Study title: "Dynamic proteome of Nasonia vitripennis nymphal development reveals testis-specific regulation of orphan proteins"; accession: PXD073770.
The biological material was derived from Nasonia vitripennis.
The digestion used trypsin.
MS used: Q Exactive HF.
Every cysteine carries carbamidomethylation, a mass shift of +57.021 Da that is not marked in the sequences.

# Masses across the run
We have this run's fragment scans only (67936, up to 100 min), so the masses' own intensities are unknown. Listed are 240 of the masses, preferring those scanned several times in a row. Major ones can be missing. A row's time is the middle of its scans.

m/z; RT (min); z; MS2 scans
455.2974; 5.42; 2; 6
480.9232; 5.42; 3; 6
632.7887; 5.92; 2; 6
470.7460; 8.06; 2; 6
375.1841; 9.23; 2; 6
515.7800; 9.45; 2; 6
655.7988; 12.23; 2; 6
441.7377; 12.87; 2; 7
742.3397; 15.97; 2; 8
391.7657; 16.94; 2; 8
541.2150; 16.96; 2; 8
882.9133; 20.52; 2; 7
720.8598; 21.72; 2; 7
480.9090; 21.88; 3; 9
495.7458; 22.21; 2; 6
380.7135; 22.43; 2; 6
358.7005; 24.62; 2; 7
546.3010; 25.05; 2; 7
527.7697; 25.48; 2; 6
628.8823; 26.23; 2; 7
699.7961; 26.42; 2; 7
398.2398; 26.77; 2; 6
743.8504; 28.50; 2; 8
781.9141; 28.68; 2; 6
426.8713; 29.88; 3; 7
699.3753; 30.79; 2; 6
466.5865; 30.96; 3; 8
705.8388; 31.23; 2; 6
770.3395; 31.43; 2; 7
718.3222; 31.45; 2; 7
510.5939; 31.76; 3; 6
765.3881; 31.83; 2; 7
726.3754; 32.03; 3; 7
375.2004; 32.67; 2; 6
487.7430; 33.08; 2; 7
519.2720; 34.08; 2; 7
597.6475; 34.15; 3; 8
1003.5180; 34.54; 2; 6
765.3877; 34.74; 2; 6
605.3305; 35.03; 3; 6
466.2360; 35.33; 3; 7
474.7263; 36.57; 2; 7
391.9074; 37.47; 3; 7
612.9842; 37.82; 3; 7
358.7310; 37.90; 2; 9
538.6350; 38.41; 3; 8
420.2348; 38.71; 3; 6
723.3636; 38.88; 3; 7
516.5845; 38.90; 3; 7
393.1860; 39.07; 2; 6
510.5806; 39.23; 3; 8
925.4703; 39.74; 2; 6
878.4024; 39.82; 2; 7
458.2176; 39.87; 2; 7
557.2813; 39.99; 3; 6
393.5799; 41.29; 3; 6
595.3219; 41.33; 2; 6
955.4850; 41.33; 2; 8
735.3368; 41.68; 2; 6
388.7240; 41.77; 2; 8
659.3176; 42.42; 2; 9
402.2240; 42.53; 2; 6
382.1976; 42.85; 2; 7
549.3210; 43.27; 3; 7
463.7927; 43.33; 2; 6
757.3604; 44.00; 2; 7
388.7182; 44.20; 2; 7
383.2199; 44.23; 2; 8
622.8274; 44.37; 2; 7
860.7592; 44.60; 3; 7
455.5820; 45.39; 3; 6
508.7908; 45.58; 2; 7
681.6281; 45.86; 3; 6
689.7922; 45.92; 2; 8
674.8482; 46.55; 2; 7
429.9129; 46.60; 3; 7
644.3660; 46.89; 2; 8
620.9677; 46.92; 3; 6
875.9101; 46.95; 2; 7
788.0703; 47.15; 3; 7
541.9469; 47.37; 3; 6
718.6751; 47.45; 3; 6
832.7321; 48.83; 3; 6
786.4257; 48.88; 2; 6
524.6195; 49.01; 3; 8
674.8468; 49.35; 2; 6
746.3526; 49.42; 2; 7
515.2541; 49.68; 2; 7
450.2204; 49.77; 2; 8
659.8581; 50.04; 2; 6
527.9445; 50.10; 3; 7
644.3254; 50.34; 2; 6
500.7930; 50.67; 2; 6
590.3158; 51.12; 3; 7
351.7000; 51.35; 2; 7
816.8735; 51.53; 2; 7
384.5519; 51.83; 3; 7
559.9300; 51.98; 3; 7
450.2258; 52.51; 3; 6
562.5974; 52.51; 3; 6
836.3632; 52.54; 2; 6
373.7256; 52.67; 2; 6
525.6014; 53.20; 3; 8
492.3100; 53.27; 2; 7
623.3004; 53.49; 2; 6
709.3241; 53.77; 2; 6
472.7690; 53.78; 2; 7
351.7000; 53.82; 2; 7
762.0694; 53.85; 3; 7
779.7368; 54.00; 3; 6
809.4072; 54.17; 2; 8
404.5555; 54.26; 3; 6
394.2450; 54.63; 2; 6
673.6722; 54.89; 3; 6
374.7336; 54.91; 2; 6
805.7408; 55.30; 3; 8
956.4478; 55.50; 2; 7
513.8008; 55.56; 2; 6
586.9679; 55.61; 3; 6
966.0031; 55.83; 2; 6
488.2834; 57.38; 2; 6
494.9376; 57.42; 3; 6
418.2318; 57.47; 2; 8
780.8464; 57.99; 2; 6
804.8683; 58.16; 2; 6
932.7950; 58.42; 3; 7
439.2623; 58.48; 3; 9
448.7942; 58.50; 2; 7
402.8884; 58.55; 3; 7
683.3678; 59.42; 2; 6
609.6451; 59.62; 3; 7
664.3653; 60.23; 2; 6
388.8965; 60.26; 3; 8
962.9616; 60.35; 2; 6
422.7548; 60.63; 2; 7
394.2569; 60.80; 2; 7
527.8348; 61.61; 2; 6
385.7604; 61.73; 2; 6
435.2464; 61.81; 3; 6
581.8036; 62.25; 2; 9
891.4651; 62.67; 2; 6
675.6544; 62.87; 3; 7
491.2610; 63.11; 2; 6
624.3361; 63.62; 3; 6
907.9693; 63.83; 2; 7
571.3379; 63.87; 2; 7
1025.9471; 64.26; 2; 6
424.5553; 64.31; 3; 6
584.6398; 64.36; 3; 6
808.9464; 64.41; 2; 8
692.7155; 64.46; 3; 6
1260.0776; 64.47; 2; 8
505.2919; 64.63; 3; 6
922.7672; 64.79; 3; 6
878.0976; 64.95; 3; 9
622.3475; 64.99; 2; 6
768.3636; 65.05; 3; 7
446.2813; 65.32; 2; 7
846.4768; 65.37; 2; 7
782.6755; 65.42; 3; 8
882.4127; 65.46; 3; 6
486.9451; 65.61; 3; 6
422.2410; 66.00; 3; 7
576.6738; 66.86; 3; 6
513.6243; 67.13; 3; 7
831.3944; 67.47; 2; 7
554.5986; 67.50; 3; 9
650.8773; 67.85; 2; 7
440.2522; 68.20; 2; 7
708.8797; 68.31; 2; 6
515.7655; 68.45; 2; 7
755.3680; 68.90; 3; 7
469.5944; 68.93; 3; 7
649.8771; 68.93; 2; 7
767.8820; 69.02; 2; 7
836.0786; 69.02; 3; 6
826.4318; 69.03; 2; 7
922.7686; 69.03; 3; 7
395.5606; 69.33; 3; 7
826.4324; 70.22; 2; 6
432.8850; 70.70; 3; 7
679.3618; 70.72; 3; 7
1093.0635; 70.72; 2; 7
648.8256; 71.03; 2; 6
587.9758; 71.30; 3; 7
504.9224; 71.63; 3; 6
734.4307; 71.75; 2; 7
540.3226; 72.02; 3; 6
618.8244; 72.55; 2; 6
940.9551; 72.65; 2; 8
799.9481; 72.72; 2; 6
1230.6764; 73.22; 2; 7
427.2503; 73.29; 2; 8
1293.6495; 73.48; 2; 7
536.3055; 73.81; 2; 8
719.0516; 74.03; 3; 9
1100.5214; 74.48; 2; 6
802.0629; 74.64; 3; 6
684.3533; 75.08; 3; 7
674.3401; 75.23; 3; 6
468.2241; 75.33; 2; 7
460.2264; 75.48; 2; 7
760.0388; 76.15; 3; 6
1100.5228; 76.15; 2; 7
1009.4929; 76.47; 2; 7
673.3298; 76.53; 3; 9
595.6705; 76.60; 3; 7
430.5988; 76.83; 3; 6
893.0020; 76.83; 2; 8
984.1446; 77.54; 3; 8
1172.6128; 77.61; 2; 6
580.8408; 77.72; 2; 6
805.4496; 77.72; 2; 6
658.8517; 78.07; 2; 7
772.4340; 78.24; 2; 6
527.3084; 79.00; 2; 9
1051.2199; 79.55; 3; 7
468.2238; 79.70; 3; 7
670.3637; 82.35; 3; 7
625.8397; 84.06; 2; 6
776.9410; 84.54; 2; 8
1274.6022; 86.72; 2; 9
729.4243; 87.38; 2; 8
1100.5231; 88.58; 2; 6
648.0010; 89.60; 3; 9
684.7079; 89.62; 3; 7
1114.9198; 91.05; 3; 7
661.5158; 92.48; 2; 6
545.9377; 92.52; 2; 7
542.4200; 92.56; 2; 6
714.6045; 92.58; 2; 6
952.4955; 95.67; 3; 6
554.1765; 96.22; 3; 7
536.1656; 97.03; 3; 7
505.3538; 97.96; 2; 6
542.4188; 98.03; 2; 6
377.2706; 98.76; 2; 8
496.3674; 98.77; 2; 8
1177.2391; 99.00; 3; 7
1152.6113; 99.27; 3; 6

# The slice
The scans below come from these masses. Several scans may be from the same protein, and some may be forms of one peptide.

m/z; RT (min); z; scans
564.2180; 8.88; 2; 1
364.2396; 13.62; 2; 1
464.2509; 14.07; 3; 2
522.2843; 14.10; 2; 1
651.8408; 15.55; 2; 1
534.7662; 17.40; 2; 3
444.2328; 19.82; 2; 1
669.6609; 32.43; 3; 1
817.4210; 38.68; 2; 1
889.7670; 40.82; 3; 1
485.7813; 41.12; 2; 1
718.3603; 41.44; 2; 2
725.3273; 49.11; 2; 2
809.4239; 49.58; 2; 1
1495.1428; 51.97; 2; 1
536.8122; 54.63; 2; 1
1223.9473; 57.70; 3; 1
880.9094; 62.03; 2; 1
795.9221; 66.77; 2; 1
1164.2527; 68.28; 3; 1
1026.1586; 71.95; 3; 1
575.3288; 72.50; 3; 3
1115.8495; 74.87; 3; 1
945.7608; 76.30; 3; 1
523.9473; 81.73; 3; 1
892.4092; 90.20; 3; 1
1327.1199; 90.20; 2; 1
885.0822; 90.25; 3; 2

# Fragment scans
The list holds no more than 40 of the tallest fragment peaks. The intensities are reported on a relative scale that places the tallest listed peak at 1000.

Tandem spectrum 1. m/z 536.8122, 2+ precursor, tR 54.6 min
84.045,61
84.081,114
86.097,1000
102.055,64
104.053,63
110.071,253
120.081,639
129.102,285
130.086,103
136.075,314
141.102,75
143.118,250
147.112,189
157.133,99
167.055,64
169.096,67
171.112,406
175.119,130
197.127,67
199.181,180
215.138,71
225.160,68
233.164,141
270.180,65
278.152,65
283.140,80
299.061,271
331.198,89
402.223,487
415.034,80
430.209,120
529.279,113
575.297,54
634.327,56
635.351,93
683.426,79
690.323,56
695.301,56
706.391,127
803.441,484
Peak labels: y(1) (147.11) | y(5) (635.35) | y(6) (706.39) | y(7) (803.44) | y(7)^2 (402.22) | b(2) (171.11) | b(3) (270.18) | y(1)-18 (129.10) | y(1)-17 (130.09) | a(2) (143.12) | internal PA-28 (141.10) | internal PA (169.10) | internal VP (197.13) | internal PAN (283.14) | internal PANF (430.21) | internal PANFV (529.28) | imm. Q-17 (84.05) | imm. K-17 (84.08) | imm. L/I (86.10) | imm. F (120.08)
Proposed peptide: GLVPANFVQK
P(correct): 0.99

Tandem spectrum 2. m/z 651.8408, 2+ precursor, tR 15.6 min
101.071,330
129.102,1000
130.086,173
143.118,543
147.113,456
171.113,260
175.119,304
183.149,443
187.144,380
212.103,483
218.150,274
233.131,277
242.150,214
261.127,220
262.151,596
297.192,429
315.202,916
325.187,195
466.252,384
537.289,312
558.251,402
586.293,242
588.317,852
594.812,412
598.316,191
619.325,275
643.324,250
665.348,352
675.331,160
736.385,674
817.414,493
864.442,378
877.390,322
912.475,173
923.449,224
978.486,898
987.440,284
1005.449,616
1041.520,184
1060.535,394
Peak labels: y(1) (175.12) | y(4) (466.25) | y(5) (537.29) | y(6) (665.35) | y(7) (736.39) | y(8) (864.44) | y(9) (978.49) | y(11)^2 (594.81) | b(3) (212.10) | b(4) (325.19) | a(4) (297.19) | parent-17^2 (643.32) | imm. Q (101.07)
Proposed peptide: GGPINQAQAGPHR
P(correct): 0.90

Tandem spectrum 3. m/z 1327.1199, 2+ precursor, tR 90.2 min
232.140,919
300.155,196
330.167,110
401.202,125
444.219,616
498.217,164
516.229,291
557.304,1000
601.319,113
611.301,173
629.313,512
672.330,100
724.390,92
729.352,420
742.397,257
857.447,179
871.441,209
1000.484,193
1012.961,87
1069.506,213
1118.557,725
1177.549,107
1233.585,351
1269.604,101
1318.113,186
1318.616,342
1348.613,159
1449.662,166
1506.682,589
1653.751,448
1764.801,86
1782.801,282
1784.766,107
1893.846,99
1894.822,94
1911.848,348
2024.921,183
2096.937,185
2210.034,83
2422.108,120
Peak labels: y(2) (232.14) | y(4) (444.22) | y(5) (557.30) | y(6) (672.33) | y(7) (729.35) | y(8) (857.45) | y(11) (1118.56) | y(12) (1233.59) | y(13) (1348.61) | y(14) (1449.66) | y(15) (1506.68) | y(16) (1653.75) | y(17) (1782.80) | y(18) (1911.85) | y(19) (2024.92) | y(19)^2 (1012.96) | y(20)^2 (1069.51) | y(22)^2 (1177.55) | y(24)^2 (1269.60) | b(3) (300.16) | b(4) (401.20) | b(5) (516.23) | b(6) (629.31) | b(7) (742.40) | b(8) (871.44) | b(9) (1000.48) | b(20) (2096.94) | b(23) (2422.11) | y(18)-17 (1894.82) | b(5)-18 (498.22) | b(6)-18 (611.30) | b(7)-18 (724.39) | a(6) (601.32) | parent-18^2 (1318.11) | internal LTD (330.17) | parent-18^2 13C (1318.62)
Proposed peptide: DALTDLLEEFGTDDGGFKGDLPDGR
P(correct): 0.99

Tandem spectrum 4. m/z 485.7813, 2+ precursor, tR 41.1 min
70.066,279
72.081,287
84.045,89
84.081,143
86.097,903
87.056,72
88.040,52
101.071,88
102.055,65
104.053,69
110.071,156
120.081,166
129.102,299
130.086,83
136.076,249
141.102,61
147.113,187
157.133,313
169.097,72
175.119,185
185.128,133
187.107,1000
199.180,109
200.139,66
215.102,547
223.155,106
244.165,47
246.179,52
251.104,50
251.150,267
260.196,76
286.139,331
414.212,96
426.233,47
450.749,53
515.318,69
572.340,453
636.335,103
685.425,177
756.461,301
Peak labels: y(1) (147.11) | y(2) (246.18) | y(5) (515.32) | y(6) (572.34) | y(7) (685.43) | y(8) (756.46) | b(2) (215.10) | b(3) (286.14) | y(1)-18 (129.10) | y(1)-17 (130.09) | b(7)-18 (636.34) | a(1) (88.04) | a(2) (187.11) | internal AI-28 (157.13) | internal AI (185.13) | imm. P (70.07) | imm. V (72.08) | imm. K-17 (84.08) | imm. L/I (86.10)
Proposed peptide: DVAIGPTAVK
P(correct): 0.99

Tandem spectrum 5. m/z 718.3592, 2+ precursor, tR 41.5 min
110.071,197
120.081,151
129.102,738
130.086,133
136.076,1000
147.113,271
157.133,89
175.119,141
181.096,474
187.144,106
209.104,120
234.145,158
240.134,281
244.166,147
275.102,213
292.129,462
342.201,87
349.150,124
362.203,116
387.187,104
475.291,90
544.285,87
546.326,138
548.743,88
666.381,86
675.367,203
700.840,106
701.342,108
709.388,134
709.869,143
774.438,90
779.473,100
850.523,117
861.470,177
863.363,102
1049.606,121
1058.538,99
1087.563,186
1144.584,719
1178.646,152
Peak labels: y(1) (147.11) | y(2) (234.15) | y(3) (362.20) | y(4) (475.29) | y(5) (546.33) | y(6) (675.37) | y(7) (774.44) | y(8) (861.47) | y(10) (1087.56) | y(10)^2 (544.29) | y(11) (1144.58) | b(2) (292.13) | b(3) (349.15) | y(1)-18 (129.10) | y(1)-17 (130.09) | b(2)-17 (275.10) | imm. Y (136.08)
Proposed peptide: YQGPESVEALQSK
P(correct): 0.99
Likely interfering peptide: EKEAQALYTAALK (2+), giving b(3) (387.19) | y(6) (666.38) | y(10) (1049.61) | y(11) (1178.65)

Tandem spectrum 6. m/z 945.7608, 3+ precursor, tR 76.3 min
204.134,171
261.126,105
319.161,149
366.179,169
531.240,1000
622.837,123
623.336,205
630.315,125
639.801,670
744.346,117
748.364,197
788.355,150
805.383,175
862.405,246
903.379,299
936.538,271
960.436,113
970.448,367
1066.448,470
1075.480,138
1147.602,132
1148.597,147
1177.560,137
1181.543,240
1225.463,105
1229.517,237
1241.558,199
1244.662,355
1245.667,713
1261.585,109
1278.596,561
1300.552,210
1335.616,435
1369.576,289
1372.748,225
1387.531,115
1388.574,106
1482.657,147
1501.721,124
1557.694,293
Peak labels: y(2) (204.13) | y(3) (319.16) | y(5) (531.24) | y(6) (630.32) | y(7) (744.35) | y(9) (970.45) | y(11) (1181.54) | y(12) (1278.60) | y(12)^2 (639.80) | y(13) (1335.62) | b(3) (366.18) | b(7) (788.36) | b(8) (903.38) | b(9) (1066.45) | b(10) (1229.52) | b(11) (1300.55) | b(14) (1557.69) | y(12)-17 (1261.59) | b(12)-18 (1369.58) | b(13)-18 (1482.66)
Proposed peptide: DHLSTFSDYYASLGPPNPENVPDDGK
P(correct): 0.99

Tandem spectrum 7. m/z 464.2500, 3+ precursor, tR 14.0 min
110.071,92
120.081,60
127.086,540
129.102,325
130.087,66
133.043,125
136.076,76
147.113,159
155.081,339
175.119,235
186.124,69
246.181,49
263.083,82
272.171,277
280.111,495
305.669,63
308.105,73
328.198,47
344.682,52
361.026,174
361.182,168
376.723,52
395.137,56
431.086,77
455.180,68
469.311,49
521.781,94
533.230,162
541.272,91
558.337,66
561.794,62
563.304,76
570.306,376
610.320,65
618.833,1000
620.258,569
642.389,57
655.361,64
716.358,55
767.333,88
Peak labels: y(1) (175.12) | y(5) (563.30) | y(9)^2 (521.78) | y(10)^2 (570.31) | y(11)^2 (618.83) | b(2) (155.08) | y(10)-17^2 (561.79) | y(11)-17^2 (610.32) | a(2) (127.09) | imm. H (110.07)
Proposed peptide: GPPPPPREPPGHR
P(correct): 0.90

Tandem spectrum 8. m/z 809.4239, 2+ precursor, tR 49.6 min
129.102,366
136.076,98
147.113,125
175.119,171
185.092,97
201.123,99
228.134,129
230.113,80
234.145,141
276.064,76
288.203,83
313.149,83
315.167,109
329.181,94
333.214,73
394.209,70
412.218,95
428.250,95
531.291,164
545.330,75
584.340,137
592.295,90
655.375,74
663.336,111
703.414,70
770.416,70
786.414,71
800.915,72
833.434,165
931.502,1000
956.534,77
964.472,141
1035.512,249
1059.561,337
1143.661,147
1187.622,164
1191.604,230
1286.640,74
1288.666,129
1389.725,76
Peak labels: y(1) (175.12) | y(2) (288.20) | y(6) (703.41) | y(8) (931.50) | y(9) (1059.56) | y(10) (1187.62) | y(11) (1288.67) | y(12) (1389.73) | b(3) (228.13) | b(4) (329.18) | b(5)-18 (412.22) | internal VT (201.12) | internal TQ (230.11)
Proposed peptide: GAVTTQQPMSQSLLR picked at isotope +1
P(correct): 0.99

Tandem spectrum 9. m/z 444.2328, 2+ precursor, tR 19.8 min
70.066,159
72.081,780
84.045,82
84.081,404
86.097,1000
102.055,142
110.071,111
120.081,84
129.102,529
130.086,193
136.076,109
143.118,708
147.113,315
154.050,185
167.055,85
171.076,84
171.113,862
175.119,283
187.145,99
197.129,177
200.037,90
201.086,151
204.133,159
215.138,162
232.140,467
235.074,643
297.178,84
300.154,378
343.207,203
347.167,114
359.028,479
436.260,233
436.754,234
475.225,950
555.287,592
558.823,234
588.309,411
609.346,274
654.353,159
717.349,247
Peak labels: y(1) (175.12) | y(2) (232.14) | y(3) (347.17) | y(5) (475.23) | y(6) (588.31) | y(7) (717.35) | b(2) (171.11) | b(3) (300.15) | a(2) (143.12) | internal AE (201.09) | imm. V (72.08) | imm. E-18 (84.05) | imm. L/I (86.10) | imm. E (102.06)
Proposed peptide: VAEIGADGR
P(correct): 0.99

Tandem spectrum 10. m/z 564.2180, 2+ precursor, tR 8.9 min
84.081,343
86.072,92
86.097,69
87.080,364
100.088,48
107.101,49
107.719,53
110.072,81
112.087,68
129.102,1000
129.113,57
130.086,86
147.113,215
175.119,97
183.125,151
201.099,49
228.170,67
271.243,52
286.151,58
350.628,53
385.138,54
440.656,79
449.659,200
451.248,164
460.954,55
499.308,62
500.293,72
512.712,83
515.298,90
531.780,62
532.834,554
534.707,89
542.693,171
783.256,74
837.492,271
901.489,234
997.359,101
Peak labels: no assignments
Proposed peptide: unidentified

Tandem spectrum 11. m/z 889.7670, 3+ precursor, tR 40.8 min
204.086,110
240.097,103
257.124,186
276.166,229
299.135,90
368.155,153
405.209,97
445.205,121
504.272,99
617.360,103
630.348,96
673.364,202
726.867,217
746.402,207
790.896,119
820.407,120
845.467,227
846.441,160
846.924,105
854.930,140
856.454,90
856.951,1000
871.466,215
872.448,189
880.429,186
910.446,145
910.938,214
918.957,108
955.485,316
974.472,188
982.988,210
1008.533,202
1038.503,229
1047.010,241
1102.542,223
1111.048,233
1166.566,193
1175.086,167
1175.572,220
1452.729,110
Peak labels: no assignments
Proposed peptide: no confident match

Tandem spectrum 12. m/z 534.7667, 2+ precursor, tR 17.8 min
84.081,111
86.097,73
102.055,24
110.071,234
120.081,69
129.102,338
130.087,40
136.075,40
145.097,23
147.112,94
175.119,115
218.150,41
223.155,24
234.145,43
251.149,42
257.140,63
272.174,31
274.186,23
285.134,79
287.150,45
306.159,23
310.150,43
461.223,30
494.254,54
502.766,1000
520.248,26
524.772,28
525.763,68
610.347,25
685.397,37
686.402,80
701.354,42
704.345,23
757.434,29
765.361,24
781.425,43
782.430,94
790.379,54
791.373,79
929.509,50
Peak labels: y(1) (147.11) | y(2) (218.15) | y(6) (704.35) | y(1)-18 (129.10) | y(1)-17 (130.09) | parent-18^2 (525.76) | imm. K-17 (84.08) | imm. L/I (86.10) | imm. E (102.06) | imm. H (110.07)
Proposed peptide: HNLEDEIAK
P(correct): 0.40
Next best: HLENEIDAK (prob. 0.20)
The fragments do not clearly separate these candidates.

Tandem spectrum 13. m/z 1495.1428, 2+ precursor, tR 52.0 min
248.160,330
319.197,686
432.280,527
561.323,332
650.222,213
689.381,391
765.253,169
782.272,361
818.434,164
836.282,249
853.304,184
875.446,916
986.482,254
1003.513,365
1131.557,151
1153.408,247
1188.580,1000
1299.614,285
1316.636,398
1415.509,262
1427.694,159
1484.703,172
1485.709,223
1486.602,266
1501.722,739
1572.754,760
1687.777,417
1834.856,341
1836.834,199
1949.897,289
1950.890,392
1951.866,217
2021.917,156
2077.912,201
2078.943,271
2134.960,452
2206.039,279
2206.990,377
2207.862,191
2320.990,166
Peak labels: y(2) (248.16) | y(3) (319.20) | y(4) (432.28) | y(5) (561.32) | y(6) (689.38) | y(7) (818.43) | y(8) (875.45) | y(9) (1003.51) | y(10) (1131.56) | y(11) (1188.58) | y(12) (1316.64) | y(14) (1501.72) | y(15) (1572.75) | y(16) (1687.78) | y(17) (1834.86) | y(18) (1949.90) | y(20) (2077.91) | y(21) (2134.96) | y(23) (2320.99) | b(8) (782.27) | b(9) (853.30) | b(13) (1153.41) | b(15) (1415.51) | y(9)-17 (986.48) | y(12)-17 (1299.61) | y(13)-17 (1427.69) | y(14)-17 (1484.70) | b(7)-17 (650.22) | b(8)-17 (765.25) | b(9)-17 (836.28) | y(14)-17 13C (1485.71) | y(18) 13C (1950.89)
Proposed peptide: YGNSGGMDAGGADFDAGQQGQQGEQELATK picked at isotope +2
P(correct): 0.99

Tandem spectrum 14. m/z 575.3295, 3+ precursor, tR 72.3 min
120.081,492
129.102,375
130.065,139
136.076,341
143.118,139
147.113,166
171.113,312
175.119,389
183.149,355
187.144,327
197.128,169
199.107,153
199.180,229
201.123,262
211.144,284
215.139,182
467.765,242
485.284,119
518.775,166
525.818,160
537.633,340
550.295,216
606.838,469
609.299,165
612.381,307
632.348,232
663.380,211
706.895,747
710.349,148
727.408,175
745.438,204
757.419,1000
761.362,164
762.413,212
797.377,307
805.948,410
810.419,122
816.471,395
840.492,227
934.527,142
Peak labels: y(1) (175.12) | y(9)^2 (550.30) | y(10)^2 (606.84) | y(11)^2 (663.38) | y(12)^2 (706.90) | y(13)^2 (757.42) | y(14)^2 (805.95) | y(14)^3 (537.63) | b(2) (211.14) | a(2) (183.15)
Proposed peptide: IPTSILTNPLDRLDR
P(correct): 0.99

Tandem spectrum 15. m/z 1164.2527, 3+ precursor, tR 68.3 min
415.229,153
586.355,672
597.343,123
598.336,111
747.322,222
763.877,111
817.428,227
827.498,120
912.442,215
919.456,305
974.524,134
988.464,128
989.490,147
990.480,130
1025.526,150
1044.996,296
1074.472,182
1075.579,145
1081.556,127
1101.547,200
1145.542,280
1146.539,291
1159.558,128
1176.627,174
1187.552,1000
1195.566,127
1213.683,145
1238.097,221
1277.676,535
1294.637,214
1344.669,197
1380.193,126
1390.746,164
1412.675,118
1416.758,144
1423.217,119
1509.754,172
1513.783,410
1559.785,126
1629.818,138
Peak labels: y(7)^2 (415.23) | y(8) (989.49) | y(18)^2 (1045.00) | y(19)^2 (1101.55) | y(21)^2 (1238.10) | y(22)^2 (1294.64) | y(25)^2 (1423.22) | y(28)^2 (1559.79) | y(5)-18 (598.34)
Proposed peptide: ASNVTATSAVISWLPSNSNHQHVVCVNNVEVR picked at isotope +1
P(correct): 0.85

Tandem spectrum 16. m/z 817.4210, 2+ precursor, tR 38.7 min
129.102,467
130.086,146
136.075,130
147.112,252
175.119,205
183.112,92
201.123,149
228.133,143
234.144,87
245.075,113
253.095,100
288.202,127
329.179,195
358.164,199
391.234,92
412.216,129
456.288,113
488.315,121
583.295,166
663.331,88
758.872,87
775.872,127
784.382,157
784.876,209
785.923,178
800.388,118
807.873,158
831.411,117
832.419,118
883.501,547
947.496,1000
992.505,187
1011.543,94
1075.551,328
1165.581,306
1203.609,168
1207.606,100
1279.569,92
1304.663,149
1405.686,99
Peak labels: y(1) (175.12) | y(2) (288.20) | y(4) (488.32) | y(8) (947.50) | y(9) (1075.55) | y(10) (1203.61) | y(11) (1304.66) | y(12) (1405.69) | b(3) (228.13) | b(4) (329.18) | y(7)-18 (832.42) | y(8)-64 (883.50) | b(5)-18 (412.22)
Proposed peptide: GAVTTQQPM(ox)SQSLLR picked at isotope +1
P(correct): 0.98

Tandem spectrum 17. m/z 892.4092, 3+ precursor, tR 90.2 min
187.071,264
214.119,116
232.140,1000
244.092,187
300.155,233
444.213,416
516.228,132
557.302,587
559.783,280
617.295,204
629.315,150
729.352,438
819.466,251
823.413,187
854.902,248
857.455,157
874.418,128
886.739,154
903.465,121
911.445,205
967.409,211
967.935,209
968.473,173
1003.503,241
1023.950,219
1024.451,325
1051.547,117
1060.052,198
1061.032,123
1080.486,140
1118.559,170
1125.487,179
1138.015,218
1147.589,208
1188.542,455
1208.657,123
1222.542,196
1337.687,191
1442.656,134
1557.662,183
Relative to scan 3, this peptide measures about 21.98 Da heavier. Shared peaks include scan 3's b(5), b(6), y(2), y(4), y(5), y(7), y(8) and y(11). Moved by the same mass, divided by the ion's charge: that scan's y(19)^2 to 1023.95, y(20)^2 to 1080.49, y(22)^2 to 1188.54.
Peak labels: y(2) (232.14) | y(4) (444.21) | y(5) (557.30) | y(7) (729.35) | y(8) (857.46) | y(11) (1118.56) | y(11)^2 (559.78) | y(12)^2 (617.30) | y(18)^2 (967.41) | y(19)^2 (1023.95) | y(20)^2 (1080.49) | y(21)^2 (1138.02) | y(22)^2 (1188.54) | b(2) (187.07) | b(3) (300.16) | b(5) (516.23) | b(6) (629.32) | b(13) (1442.66) | b(14) (1557.66) | b(23)^2 (1222.54) | parent-17^3 (886.74) | y(19)^2 13C (1024.45)
Proposed peptide: DALTDLLEEFGTDDGGFKGDLPDGR and a sodium ion in place of a proton (+21.982 Da), position not fixed by the fragments
P(correct): 0.90

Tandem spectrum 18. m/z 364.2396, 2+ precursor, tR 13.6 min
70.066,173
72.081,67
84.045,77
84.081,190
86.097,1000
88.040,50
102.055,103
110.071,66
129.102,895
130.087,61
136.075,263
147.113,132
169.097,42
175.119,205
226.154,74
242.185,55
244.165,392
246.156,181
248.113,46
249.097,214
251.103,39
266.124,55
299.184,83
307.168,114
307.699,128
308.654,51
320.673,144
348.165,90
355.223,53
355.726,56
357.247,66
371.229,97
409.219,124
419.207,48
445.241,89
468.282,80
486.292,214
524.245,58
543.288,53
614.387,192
Peak labels: y(1) (147.11) | y(2) (244.17) | y(3) (357.25) | b(4) (371.23) | y(1)-18 (129.10) | y(1)-17 (130.09) | y(2)-18 (226.15) | parent-17^2 (355.73) | imm. P (70.07) | imm. K-17 (84.08) | imm. L/I (86.10)
Proposed peptide: SLGLIPK
P(correct): 0.90

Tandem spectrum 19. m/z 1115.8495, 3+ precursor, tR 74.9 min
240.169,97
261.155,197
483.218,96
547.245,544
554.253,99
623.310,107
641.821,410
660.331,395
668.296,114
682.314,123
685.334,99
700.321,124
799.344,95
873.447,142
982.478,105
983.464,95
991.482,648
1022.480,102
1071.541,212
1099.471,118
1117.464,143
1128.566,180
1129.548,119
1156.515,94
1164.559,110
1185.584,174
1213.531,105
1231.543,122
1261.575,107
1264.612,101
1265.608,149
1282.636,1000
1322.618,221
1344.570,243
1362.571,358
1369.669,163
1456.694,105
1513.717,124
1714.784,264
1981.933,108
Peak labels: y(2) (261.16) | y(5) (547.25) | y(6) (660.33) | y(8) (873.45) | y(10) (1071.54) | y(11) (1128.57) | y(12) (1185.58) | y(13) (1282.64) | y(13)^2 (641.82) | y(14) (1369.67) | y(14)^2 (685.33) | y(15) (1456.69) | y(16) (1513.72) | y(19) (1714.78) | y(22) (1981.93) | y(22)^2 (991.48) | b(16) (1231.54) | b(17) (1362.57) | y(13)-18 (1264.61) | y(13)-17 (1265.61) | y(22)-18^2 (982.48) | b(6)-18 (483.22) | b(7)-18 (554.25) | b(9)-18 (668.30) | b(10)-18 (799.34) | b(14)-18 (1099.47) | b(15)-18 (1156.52) | b(16)-18 (1213.53) | b(17)-18 (1344.57)
Proposed peptide: EGGSGLAGGMGSGVGGMPGIGGSGSSPGGPTNVLGNDNK picked at isotope +2
P(correct): 0.90

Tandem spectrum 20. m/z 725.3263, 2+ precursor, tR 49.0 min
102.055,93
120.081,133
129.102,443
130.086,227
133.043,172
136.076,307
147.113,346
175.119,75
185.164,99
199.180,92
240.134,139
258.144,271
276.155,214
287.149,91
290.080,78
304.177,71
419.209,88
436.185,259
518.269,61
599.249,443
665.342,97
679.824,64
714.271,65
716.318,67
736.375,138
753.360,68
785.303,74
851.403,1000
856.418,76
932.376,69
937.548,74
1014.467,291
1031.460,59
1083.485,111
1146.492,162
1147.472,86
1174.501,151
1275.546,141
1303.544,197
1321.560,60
Peak labels: y(1) (147.11) | y(2) (276.16) | y(3) (436.19) | y(4) (599.25) | y(5) (714.27) | y(6) (785.30) | y(7) (932.38) | y(8) (1031.46) | y(9) (1146.49) | b(2) (304.18) | b(3) (419.21) | b(4) (518.27) | b(5) (665.34) | b(6) (736.38) | b(7) (851.40) | b(8) (1014.47) | b(9) (1174.50) | b(10) (1303.54) | y(1)-18 (129.10) | y(1)-17 (130.09) | y(2)-18 (258.14) | b(2)-17 (287.15) | a(10) (1275.55) | parent-18^2 (716.32) | internal CE (290.08) | imm. E (102.06) | imm. F (120.08) | imm. C(cam) (133.04) | imm. Y (136.08)
Proposed peptide: FRDVFADYCEK
P(correct): 0.99

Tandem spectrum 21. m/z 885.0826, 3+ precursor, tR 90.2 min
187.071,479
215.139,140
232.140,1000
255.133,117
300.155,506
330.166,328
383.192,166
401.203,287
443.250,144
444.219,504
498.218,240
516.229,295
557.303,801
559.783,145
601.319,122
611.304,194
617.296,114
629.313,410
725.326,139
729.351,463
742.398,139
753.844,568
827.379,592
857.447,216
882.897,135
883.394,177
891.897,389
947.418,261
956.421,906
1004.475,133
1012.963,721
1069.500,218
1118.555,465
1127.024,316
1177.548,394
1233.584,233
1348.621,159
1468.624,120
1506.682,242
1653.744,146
Same neutral mass as scan 3, at another charge and at about the same time. Shared peaks include scan 3's y(11), y(12), y(13), y(15), y(16), y(19)^2, y(20)^2 and y(22)^2.
Peak labels: y(2) (232.14) | y(4) (444.22) | y(5) (557.30) | y(7) (729.35) | y(8) (857.45) | y(11) (1118.56) | y(11)^2 (559.78) | y(12) (1233.58) | y(12)^2 (617.30) | y(13) (1348.62) | y(14)^2 (725.33) | y(15) (1506.68) | y(15)^2 (753.84) | y(16) (1653.74) | y(16)^2 (827.38) | y(17)^2 (891.90) | y(18)^2 (956.42) | y(19)^2 (1012.96) | y(20)^2 (1069.50) | y(21)^2 (1127.02) | y(22)^2 (1177.55) | b(2) (187.07) | b(3) (300.16) | b(4) (401.20) | b(5) (516.23) | b(6) (629.31) | b(7) (742.40) | y(17)-18^2 (882.90) | y(17)-17^2 (883.39) | y(18)-18^2 (947.42) | b(4)-18 (383.19) | b(5)-18 (498.22) | b(6)-18 (611.30) | a(6) (601.32) | internal LT (215.14) | internal LTD (330.17) | internal LTDL (443.25)
Proposed peptide: DALTDLLEEFGTDDGGFKGDLPDGR
P(correct): 0.99

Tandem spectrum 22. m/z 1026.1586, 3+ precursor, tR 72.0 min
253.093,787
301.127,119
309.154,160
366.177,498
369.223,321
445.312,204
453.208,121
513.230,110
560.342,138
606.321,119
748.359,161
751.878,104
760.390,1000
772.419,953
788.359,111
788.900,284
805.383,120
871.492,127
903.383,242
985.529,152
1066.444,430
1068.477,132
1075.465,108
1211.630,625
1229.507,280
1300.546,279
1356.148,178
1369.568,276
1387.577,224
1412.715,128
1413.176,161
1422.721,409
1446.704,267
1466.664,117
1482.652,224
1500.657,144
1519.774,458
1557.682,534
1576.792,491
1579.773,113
Against scan 6, this peptide measures about 241.19 Da heavier. Recurring here: that scan's b(3), b(7), b(8), b(9), b(10), b(11) and b(14). Moved by the same mass: scan 6's y(3) to 560.34 (y(5) here), y(5) to 772.42 (y(7) here), y(6) to 871.49 (y(8) here), y(7) to 985.53 (y(9) here), y(9) to 1211.63 (y(11) here).
Peak labels: y(4) (445.31) | y(5) (560.34) | y(7) (772.42) | y(8) (871.49) | y(9) (985.53) | y(11) (1211.63) | y(11)^2 (606.32) | y(13) (1422.72) | y(14) (1519.77) | y(14)^2 (760.39) | y(15) (1576.79) | y(15)^2 (788.90) | y(25)^2 (1356.15) | b(2) (253.09) | b(3) (366.18) | b(4) (453.21) | b(7) (788.36) | b(8) (903.38) | b(9) (1066.44) | b(10) (1229.51) | b(11) (1300.55) | b(12) (1387.58) | b(13) (1500.66) | b(14) (1557.68) | y(14)-17^2 (751.88) | b(12)-18 (1369.57) | b(13)-18 (1482.65) | internal PPN (309.15) | internal PDDGK (513.23)
Proposed peptide: DHLSTFSDYYASLGPPNPENVPDDGKLK
P(correct): 0.99

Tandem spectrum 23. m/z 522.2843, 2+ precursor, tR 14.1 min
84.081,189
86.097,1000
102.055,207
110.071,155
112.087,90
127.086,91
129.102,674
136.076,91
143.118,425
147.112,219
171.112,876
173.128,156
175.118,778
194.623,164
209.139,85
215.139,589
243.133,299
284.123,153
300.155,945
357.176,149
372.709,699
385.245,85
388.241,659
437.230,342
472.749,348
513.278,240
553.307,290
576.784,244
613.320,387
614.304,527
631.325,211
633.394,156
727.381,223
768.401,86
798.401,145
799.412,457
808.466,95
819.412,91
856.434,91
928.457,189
Relative to scan 9, the neutral mass is about 156.10 Da heavier. Recurring here: that scan's b(2), b(3) and y(1). Moved by the same mass: that scan's y(2) to 388.24 (y(3) here), y(5) to 631.33 (y(6) here).
Peak labels: y(1) (175.12) | y(3) (388.24) | y(6) (631.33) | y(7)^2 (372.71) | y(8)^2 (437.23) | y(9)^2 (472.75) | b(2) (171.11) | b(3) (300.16) | y(6)-18 (613.32) | y(6)-17 (614.30) | y(7)-17 (727.38) | a(2) (143.12) | parent-18^2 (513.28) | internal EI-28 (215.14) | internal EI (243.13) | internal IGAD (357.18) | imm. L/I (86.10) | imm. E (102.06) | imm. R-17 (112.09)
Proposed peptide: VAEIGADGRR
P(correct): 0.99

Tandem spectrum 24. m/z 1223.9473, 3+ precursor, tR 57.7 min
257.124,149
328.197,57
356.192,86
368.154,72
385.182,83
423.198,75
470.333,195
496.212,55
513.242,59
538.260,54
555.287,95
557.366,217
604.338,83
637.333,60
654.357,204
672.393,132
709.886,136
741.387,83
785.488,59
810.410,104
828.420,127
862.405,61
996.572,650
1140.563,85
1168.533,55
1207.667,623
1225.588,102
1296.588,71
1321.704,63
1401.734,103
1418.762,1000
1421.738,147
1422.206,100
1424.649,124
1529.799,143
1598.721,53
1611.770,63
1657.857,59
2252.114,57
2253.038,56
Peak labels: y(4) (470.33) | y(5) (557.37) | y(6) (672.39) | y(9) (996.57) | y(11) (1207.67) | y(11)^2 (604.34) | y(12) (1321.70) | y(13) (1418.76) | y(13)^2 (709.89) | b(3) (257.12) | b(4) (356.19) | b(6) (555.29) | b(7) (654.36) | b(8) (741.39) | b(9) (828.42) | b(13) (1140.56) | b(17) (1611.77) | y(13)-17 (1401.73) | y(14)-17 (1529.80) | y(15)-17 (1657.86) | b(6)-17 (538.26) | b(7)-17 (637.33) | b(9)-18 (810.41) | a(4) (328.20) | internal QQQ (385.18) | internal PNPN (423.20) | internal QQQQ (513.24)
Proposed peptide: AQGVAQVSSPSGASQQQQQQQQPNPNPNLDSPLIK
P(correct): 0.90

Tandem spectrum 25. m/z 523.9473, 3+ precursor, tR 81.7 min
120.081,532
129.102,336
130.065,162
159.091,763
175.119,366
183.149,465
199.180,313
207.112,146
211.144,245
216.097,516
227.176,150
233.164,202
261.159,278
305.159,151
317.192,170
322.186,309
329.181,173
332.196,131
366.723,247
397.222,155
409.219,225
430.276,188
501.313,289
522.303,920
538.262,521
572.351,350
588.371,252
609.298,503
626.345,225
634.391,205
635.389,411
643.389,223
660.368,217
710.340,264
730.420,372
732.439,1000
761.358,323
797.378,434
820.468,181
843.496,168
Peak labels: y(1) (175.12) | y(2) (322.19) | y(4) (538.26) | y(5) (609.30) | y(6) (710.34) | y(7) (797.38) | b(2) (216.10) | b(3) (329.18) | b(6) (660.37) | y(2)-17 (305.16) | internal FLA (332.20) | imm. F (120.08)
Proposed peptide: SQIFLALSTASEFR
P(correct): 0.99
Likely interfering peptide: EALKPIWPIISFR (3+), giving y(3) (409.22) | y(4) (522.30) | y(5) (635.39) | y(6) (732.44)

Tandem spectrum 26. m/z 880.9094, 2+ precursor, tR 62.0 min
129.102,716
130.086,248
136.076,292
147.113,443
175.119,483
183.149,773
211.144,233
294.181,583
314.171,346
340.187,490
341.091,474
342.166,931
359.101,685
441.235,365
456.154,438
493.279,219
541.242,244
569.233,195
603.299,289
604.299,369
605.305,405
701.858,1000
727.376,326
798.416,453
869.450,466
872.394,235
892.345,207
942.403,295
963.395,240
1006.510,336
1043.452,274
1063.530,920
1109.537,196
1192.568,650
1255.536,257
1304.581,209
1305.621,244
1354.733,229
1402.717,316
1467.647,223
Peak labels: no assignments
Proposed peptide: no peptide assigned

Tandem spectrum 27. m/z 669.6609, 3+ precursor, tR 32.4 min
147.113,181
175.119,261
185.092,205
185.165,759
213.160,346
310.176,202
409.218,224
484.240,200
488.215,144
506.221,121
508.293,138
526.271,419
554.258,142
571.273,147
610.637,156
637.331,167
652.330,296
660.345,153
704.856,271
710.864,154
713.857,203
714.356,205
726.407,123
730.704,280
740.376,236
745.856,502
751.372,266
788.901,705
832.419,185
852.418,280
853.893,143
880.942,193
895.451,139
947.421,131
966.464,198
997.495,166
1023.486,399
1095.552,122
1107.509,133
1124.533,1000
Peak labels: y(1) (175.12) | y(6) (726.41) | y(14)^2 (704.86) | y(15)^2 (740.38) | y(16)^2 (788.90) | y(17)^2 (832.42) | y(18)^2 (880.94)
Proposed peptide: ASSPSPAGASSSVGHHFLGPR picked at isotope +1
P(correct): 0.90

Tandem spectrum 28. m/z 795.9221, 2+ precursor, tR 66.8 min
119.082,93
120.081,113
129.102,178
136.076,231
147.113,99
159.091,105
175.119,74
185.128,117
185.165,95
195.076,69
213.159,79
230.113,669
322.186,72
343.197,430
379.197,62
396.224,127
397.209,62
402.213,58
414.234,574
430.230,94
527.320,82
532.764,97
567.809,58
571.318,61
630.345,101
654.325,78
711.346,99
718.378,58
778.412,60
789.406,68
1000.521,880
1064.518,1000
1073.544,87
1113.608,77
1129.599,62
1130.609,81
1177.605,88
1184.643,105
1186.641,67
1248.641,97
Peak labels: y(1) (175.12) | y(2) (322.19) | y(5) (711.35) | y(9) (1064.52) | y(9)^2 (532.76) | y(10) (1177.61) | y(11) (1248.64) | b(2) (230.11) | b(3) (343.20) | b(4) (414.23) | b(5) (527.32) | y(9)-64 (1000.52) | y(10)-64 (1113.61) | y(11)-64 (1184.64) | b(4)-18 (396.22) | b(4)-17 (397.21) | internal IA (185.13) | imm. F (120.08)
Proposed peptide: TQIAIPAQGM(ox)IEFR
P(correct): 0.99

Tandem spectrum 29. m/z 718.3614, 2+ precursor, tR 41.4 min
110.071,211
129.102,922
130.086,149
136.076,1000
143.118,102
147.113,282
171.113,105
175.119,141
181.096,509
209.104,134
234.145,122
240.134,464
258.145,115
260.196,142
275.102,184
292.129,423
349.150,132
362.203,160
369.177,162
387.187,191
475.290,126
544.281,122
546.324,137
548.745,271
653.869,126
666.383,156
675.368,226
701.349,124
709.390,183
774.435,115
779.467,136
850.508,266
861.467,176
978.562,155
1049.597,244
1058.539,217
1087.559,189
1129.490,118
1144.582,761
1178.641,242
Same precursor as scan 5 and at about the same time. Shared peaks include that scan's y(4), y(5), y(6), y(7), y(8), y(10), y(10)^2 and y(11).
Peak labels: y(1) (147.11) | y(2) (234.15) | y(3) (362.20) | y(4) (475.29) | y(5) (546.32) | y(6) (675.37) | y(7) (774.44) | y(8) (861.47) | y(10) (1087.56) | y(10)^2 (544.28) | y(11) (1144.58) | b(2) (292.13) | b(3) (349.15) | y(1)-18 (129.10) | y(1)-17 (130.09) | b(2)-17 (275.10) | imm. Y (136.08)
Proposed peptide: YQGPESVEALQSK
P(correct): 0.90
Likely interfering peptide: EKEAQALYTAALK (2+), giving b(2) (258.15) | y(2) (260.20) | b(3) (387.19) | y(6) (666.38) | y(7) (779.47) | y(8) (850.51) | y(9) (978.56) | y(10) (1049.60) | y(11) (1178.64)

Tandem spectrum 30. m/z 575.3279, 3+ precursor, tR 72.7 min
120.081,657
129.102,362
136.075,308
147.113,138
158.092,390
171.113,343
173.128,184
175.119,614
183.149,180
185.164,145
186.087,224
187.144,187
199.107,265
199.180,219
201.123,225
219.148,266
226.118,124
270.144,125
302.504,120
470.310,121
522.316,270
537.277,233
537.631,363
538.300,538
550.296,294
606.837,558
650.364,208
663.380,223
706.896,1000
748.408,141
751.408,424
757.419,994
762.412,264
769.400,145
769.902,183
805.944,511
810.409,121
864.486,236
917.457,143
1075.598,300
The same precursor as scan 14 and at about the same time. The peaks in common include scan 14's y(1), y(9)^2, y(10)^2, y(11)^2, y(12)^2, y(13)^2, y(14)^2 and y(14)^3.
Peak labels: y(1) (175.12) | y(9)^2 (550.30) | y(10)^2 (606.84) | y(11)^2 (663.38) | y(12)^2 (706.90) | y(13)^2 (757.42) | y(14)^2 (805.94) | y(14)^3 (537.63) | y(1)-17 (158.09) | y(13)-18^2 (748.41) | a(2) (183.15)
Proposed peptide: IPTSILTNPLDRLDR
P(correct): 0.99

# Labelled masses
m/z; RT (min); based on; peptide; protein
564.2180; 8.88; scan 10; unknown; -
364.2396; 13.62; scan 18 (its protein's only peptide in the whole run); SLGLIPK; SH2 domain-containing adapter protein D (A0A7M7Q4N9) (rests on one peptide)
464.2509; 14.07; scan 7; GPPPPPREPPGHR; RIMS-binding protein 2 (A0A7M7Q8W9)
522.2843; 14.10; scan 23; VAEIGADGRR; Transcriptional activator protein Pur-beta (A0A7M7H5A8)
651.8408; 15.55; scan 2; GGPINQAQAGPHR; RIMS-binding protein 2 (A0A7M7Q8W9)
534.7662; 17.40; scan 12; HNLEDEIAK (only a guess); -
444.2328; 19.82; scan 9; VAEIGADGR; Transcriptional activator protein Pur-beta (A0A7M7H5A8)
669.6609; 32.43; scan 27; ASSPSPAGASSSVGHHFLGPR picked at isotope +1; RIMS-binding protein 2 (A0A7M7Q8W9)
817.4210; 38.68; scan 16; GAVTTQQPM(ox)SQSLLR picked at isotope +1; RIMS-binding protein 2 (A0A7M7Q8W9)
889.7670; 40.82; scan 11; unknown; -
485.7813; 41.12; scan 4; DVAIGPTAVK; RIMS-binding protein 2 (A0A7M7Q8W9)
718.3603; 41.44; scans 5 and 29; YQGPESVEALQSK; RIMS-binding protein 2 (A0A7M7Q8W9)
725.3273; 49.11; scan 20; FRDVFADYCEK; Transcriptional activator protein Pur-beta (A0A7M7H5A8)
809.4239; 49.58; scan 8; GAVTTQQPMSQSLLR picked at isotope +1; RIMS-binding protein 2 (A0A7M7Q8W9)
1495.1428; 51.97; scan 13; YGNSGGMDAGGADFDAGQQGQQGEQELATK picked at isotope +2; Transcriptional activator protein Pur-beta (A0A7M7H5A8)
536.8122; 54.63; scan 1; GLVPANFVQK; RIMS-binding protein 2 (A0A7M7Q8W9)
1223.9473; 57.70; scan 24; AQGVAQVSSPSGASQQQQQQQQPNPNPNLDSPLIK; Transcriptional activator protein Pur-beta (A0A7M7H5A8)
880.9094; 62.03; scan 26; unknown; -
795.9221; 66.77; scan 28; TQIAIPAQGM(ox)IEFR; Transcriptional activator protein Pur-beta (A0A7M7H5A8)
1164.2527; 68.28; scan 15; ASNVTATSAVISWLPSNSNHQHVVCVNNVEVR picked at isotope +1; RIMS-binding protein 2 (A0A7M7Q8W9)
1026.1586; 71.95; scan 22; DHLSTFSDYYASLGPPNPENVPDDGKLK; Transcriptional activator protein Pur-beta (A0A7M7H5A8)
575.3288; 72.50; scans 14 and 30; IPTSILTNPLDRLDR; RIMS-binding protein 2 (A0A7M7Q8W9)
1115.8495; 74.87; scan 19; EGGSGLAGGMGSGVGGMPGIGGSGSSPGGPTNVLGNDNK picked at isotope +2; Transcriptional activator protein Pur-beta (A0A7M7H5A8)
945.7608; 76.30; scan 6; DHLSTFSDYYASLGPPNPENVPDDGK; Transcriptional activator protein Pur-beta (A0A7M7H5A8)
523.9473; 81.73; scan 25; SQIFLALSTASEFR; Transcriptional activator protein Pur-beta (A0A7M7H5A8)
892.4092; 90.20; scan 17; DALTDLLEEFGTDDGGFKGDLPDGR + a sodium ion in place of a proton (+21.982 Da) (site open); Transcriptional activator protein Pur-beta (A0A7M7H5A8)
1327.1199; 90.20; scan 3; DALTDLLEEFGTDDGGFKGDLPDGR; Transcriptional activator protein Pur-beta (A0A7M7H5A8)
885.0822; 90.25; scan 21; DALTDLLEEFGTDDGGFKGDLPDGR; Transcriptional activator protein Pur-beta (A0A7M7H5A8)

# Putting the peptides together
- Scans 1, 2, 4, 5, 7, 8, 14, 15, 16, 27, 29 and 30: 9 peptides of RIMS-binding protein 2 (A0A7M7Q8W9). These scans cover residues 42-54, 145-159, 463-483, 488-502, 580-589, 792-833, 1256-1268 and 1474-1486 of its 1804 residues.
- Scans 3, 6, 9, 13, 17, 19, 20, 21, 22, 23, 24, 25 and 28: 11 peptides of Transcriptional activator protein Pur-beta (100117729, A0A7M7H5A8). These scans cover residues 14-43, 67-118, 159-197, 242-252 and 255-328 of its 328 residues.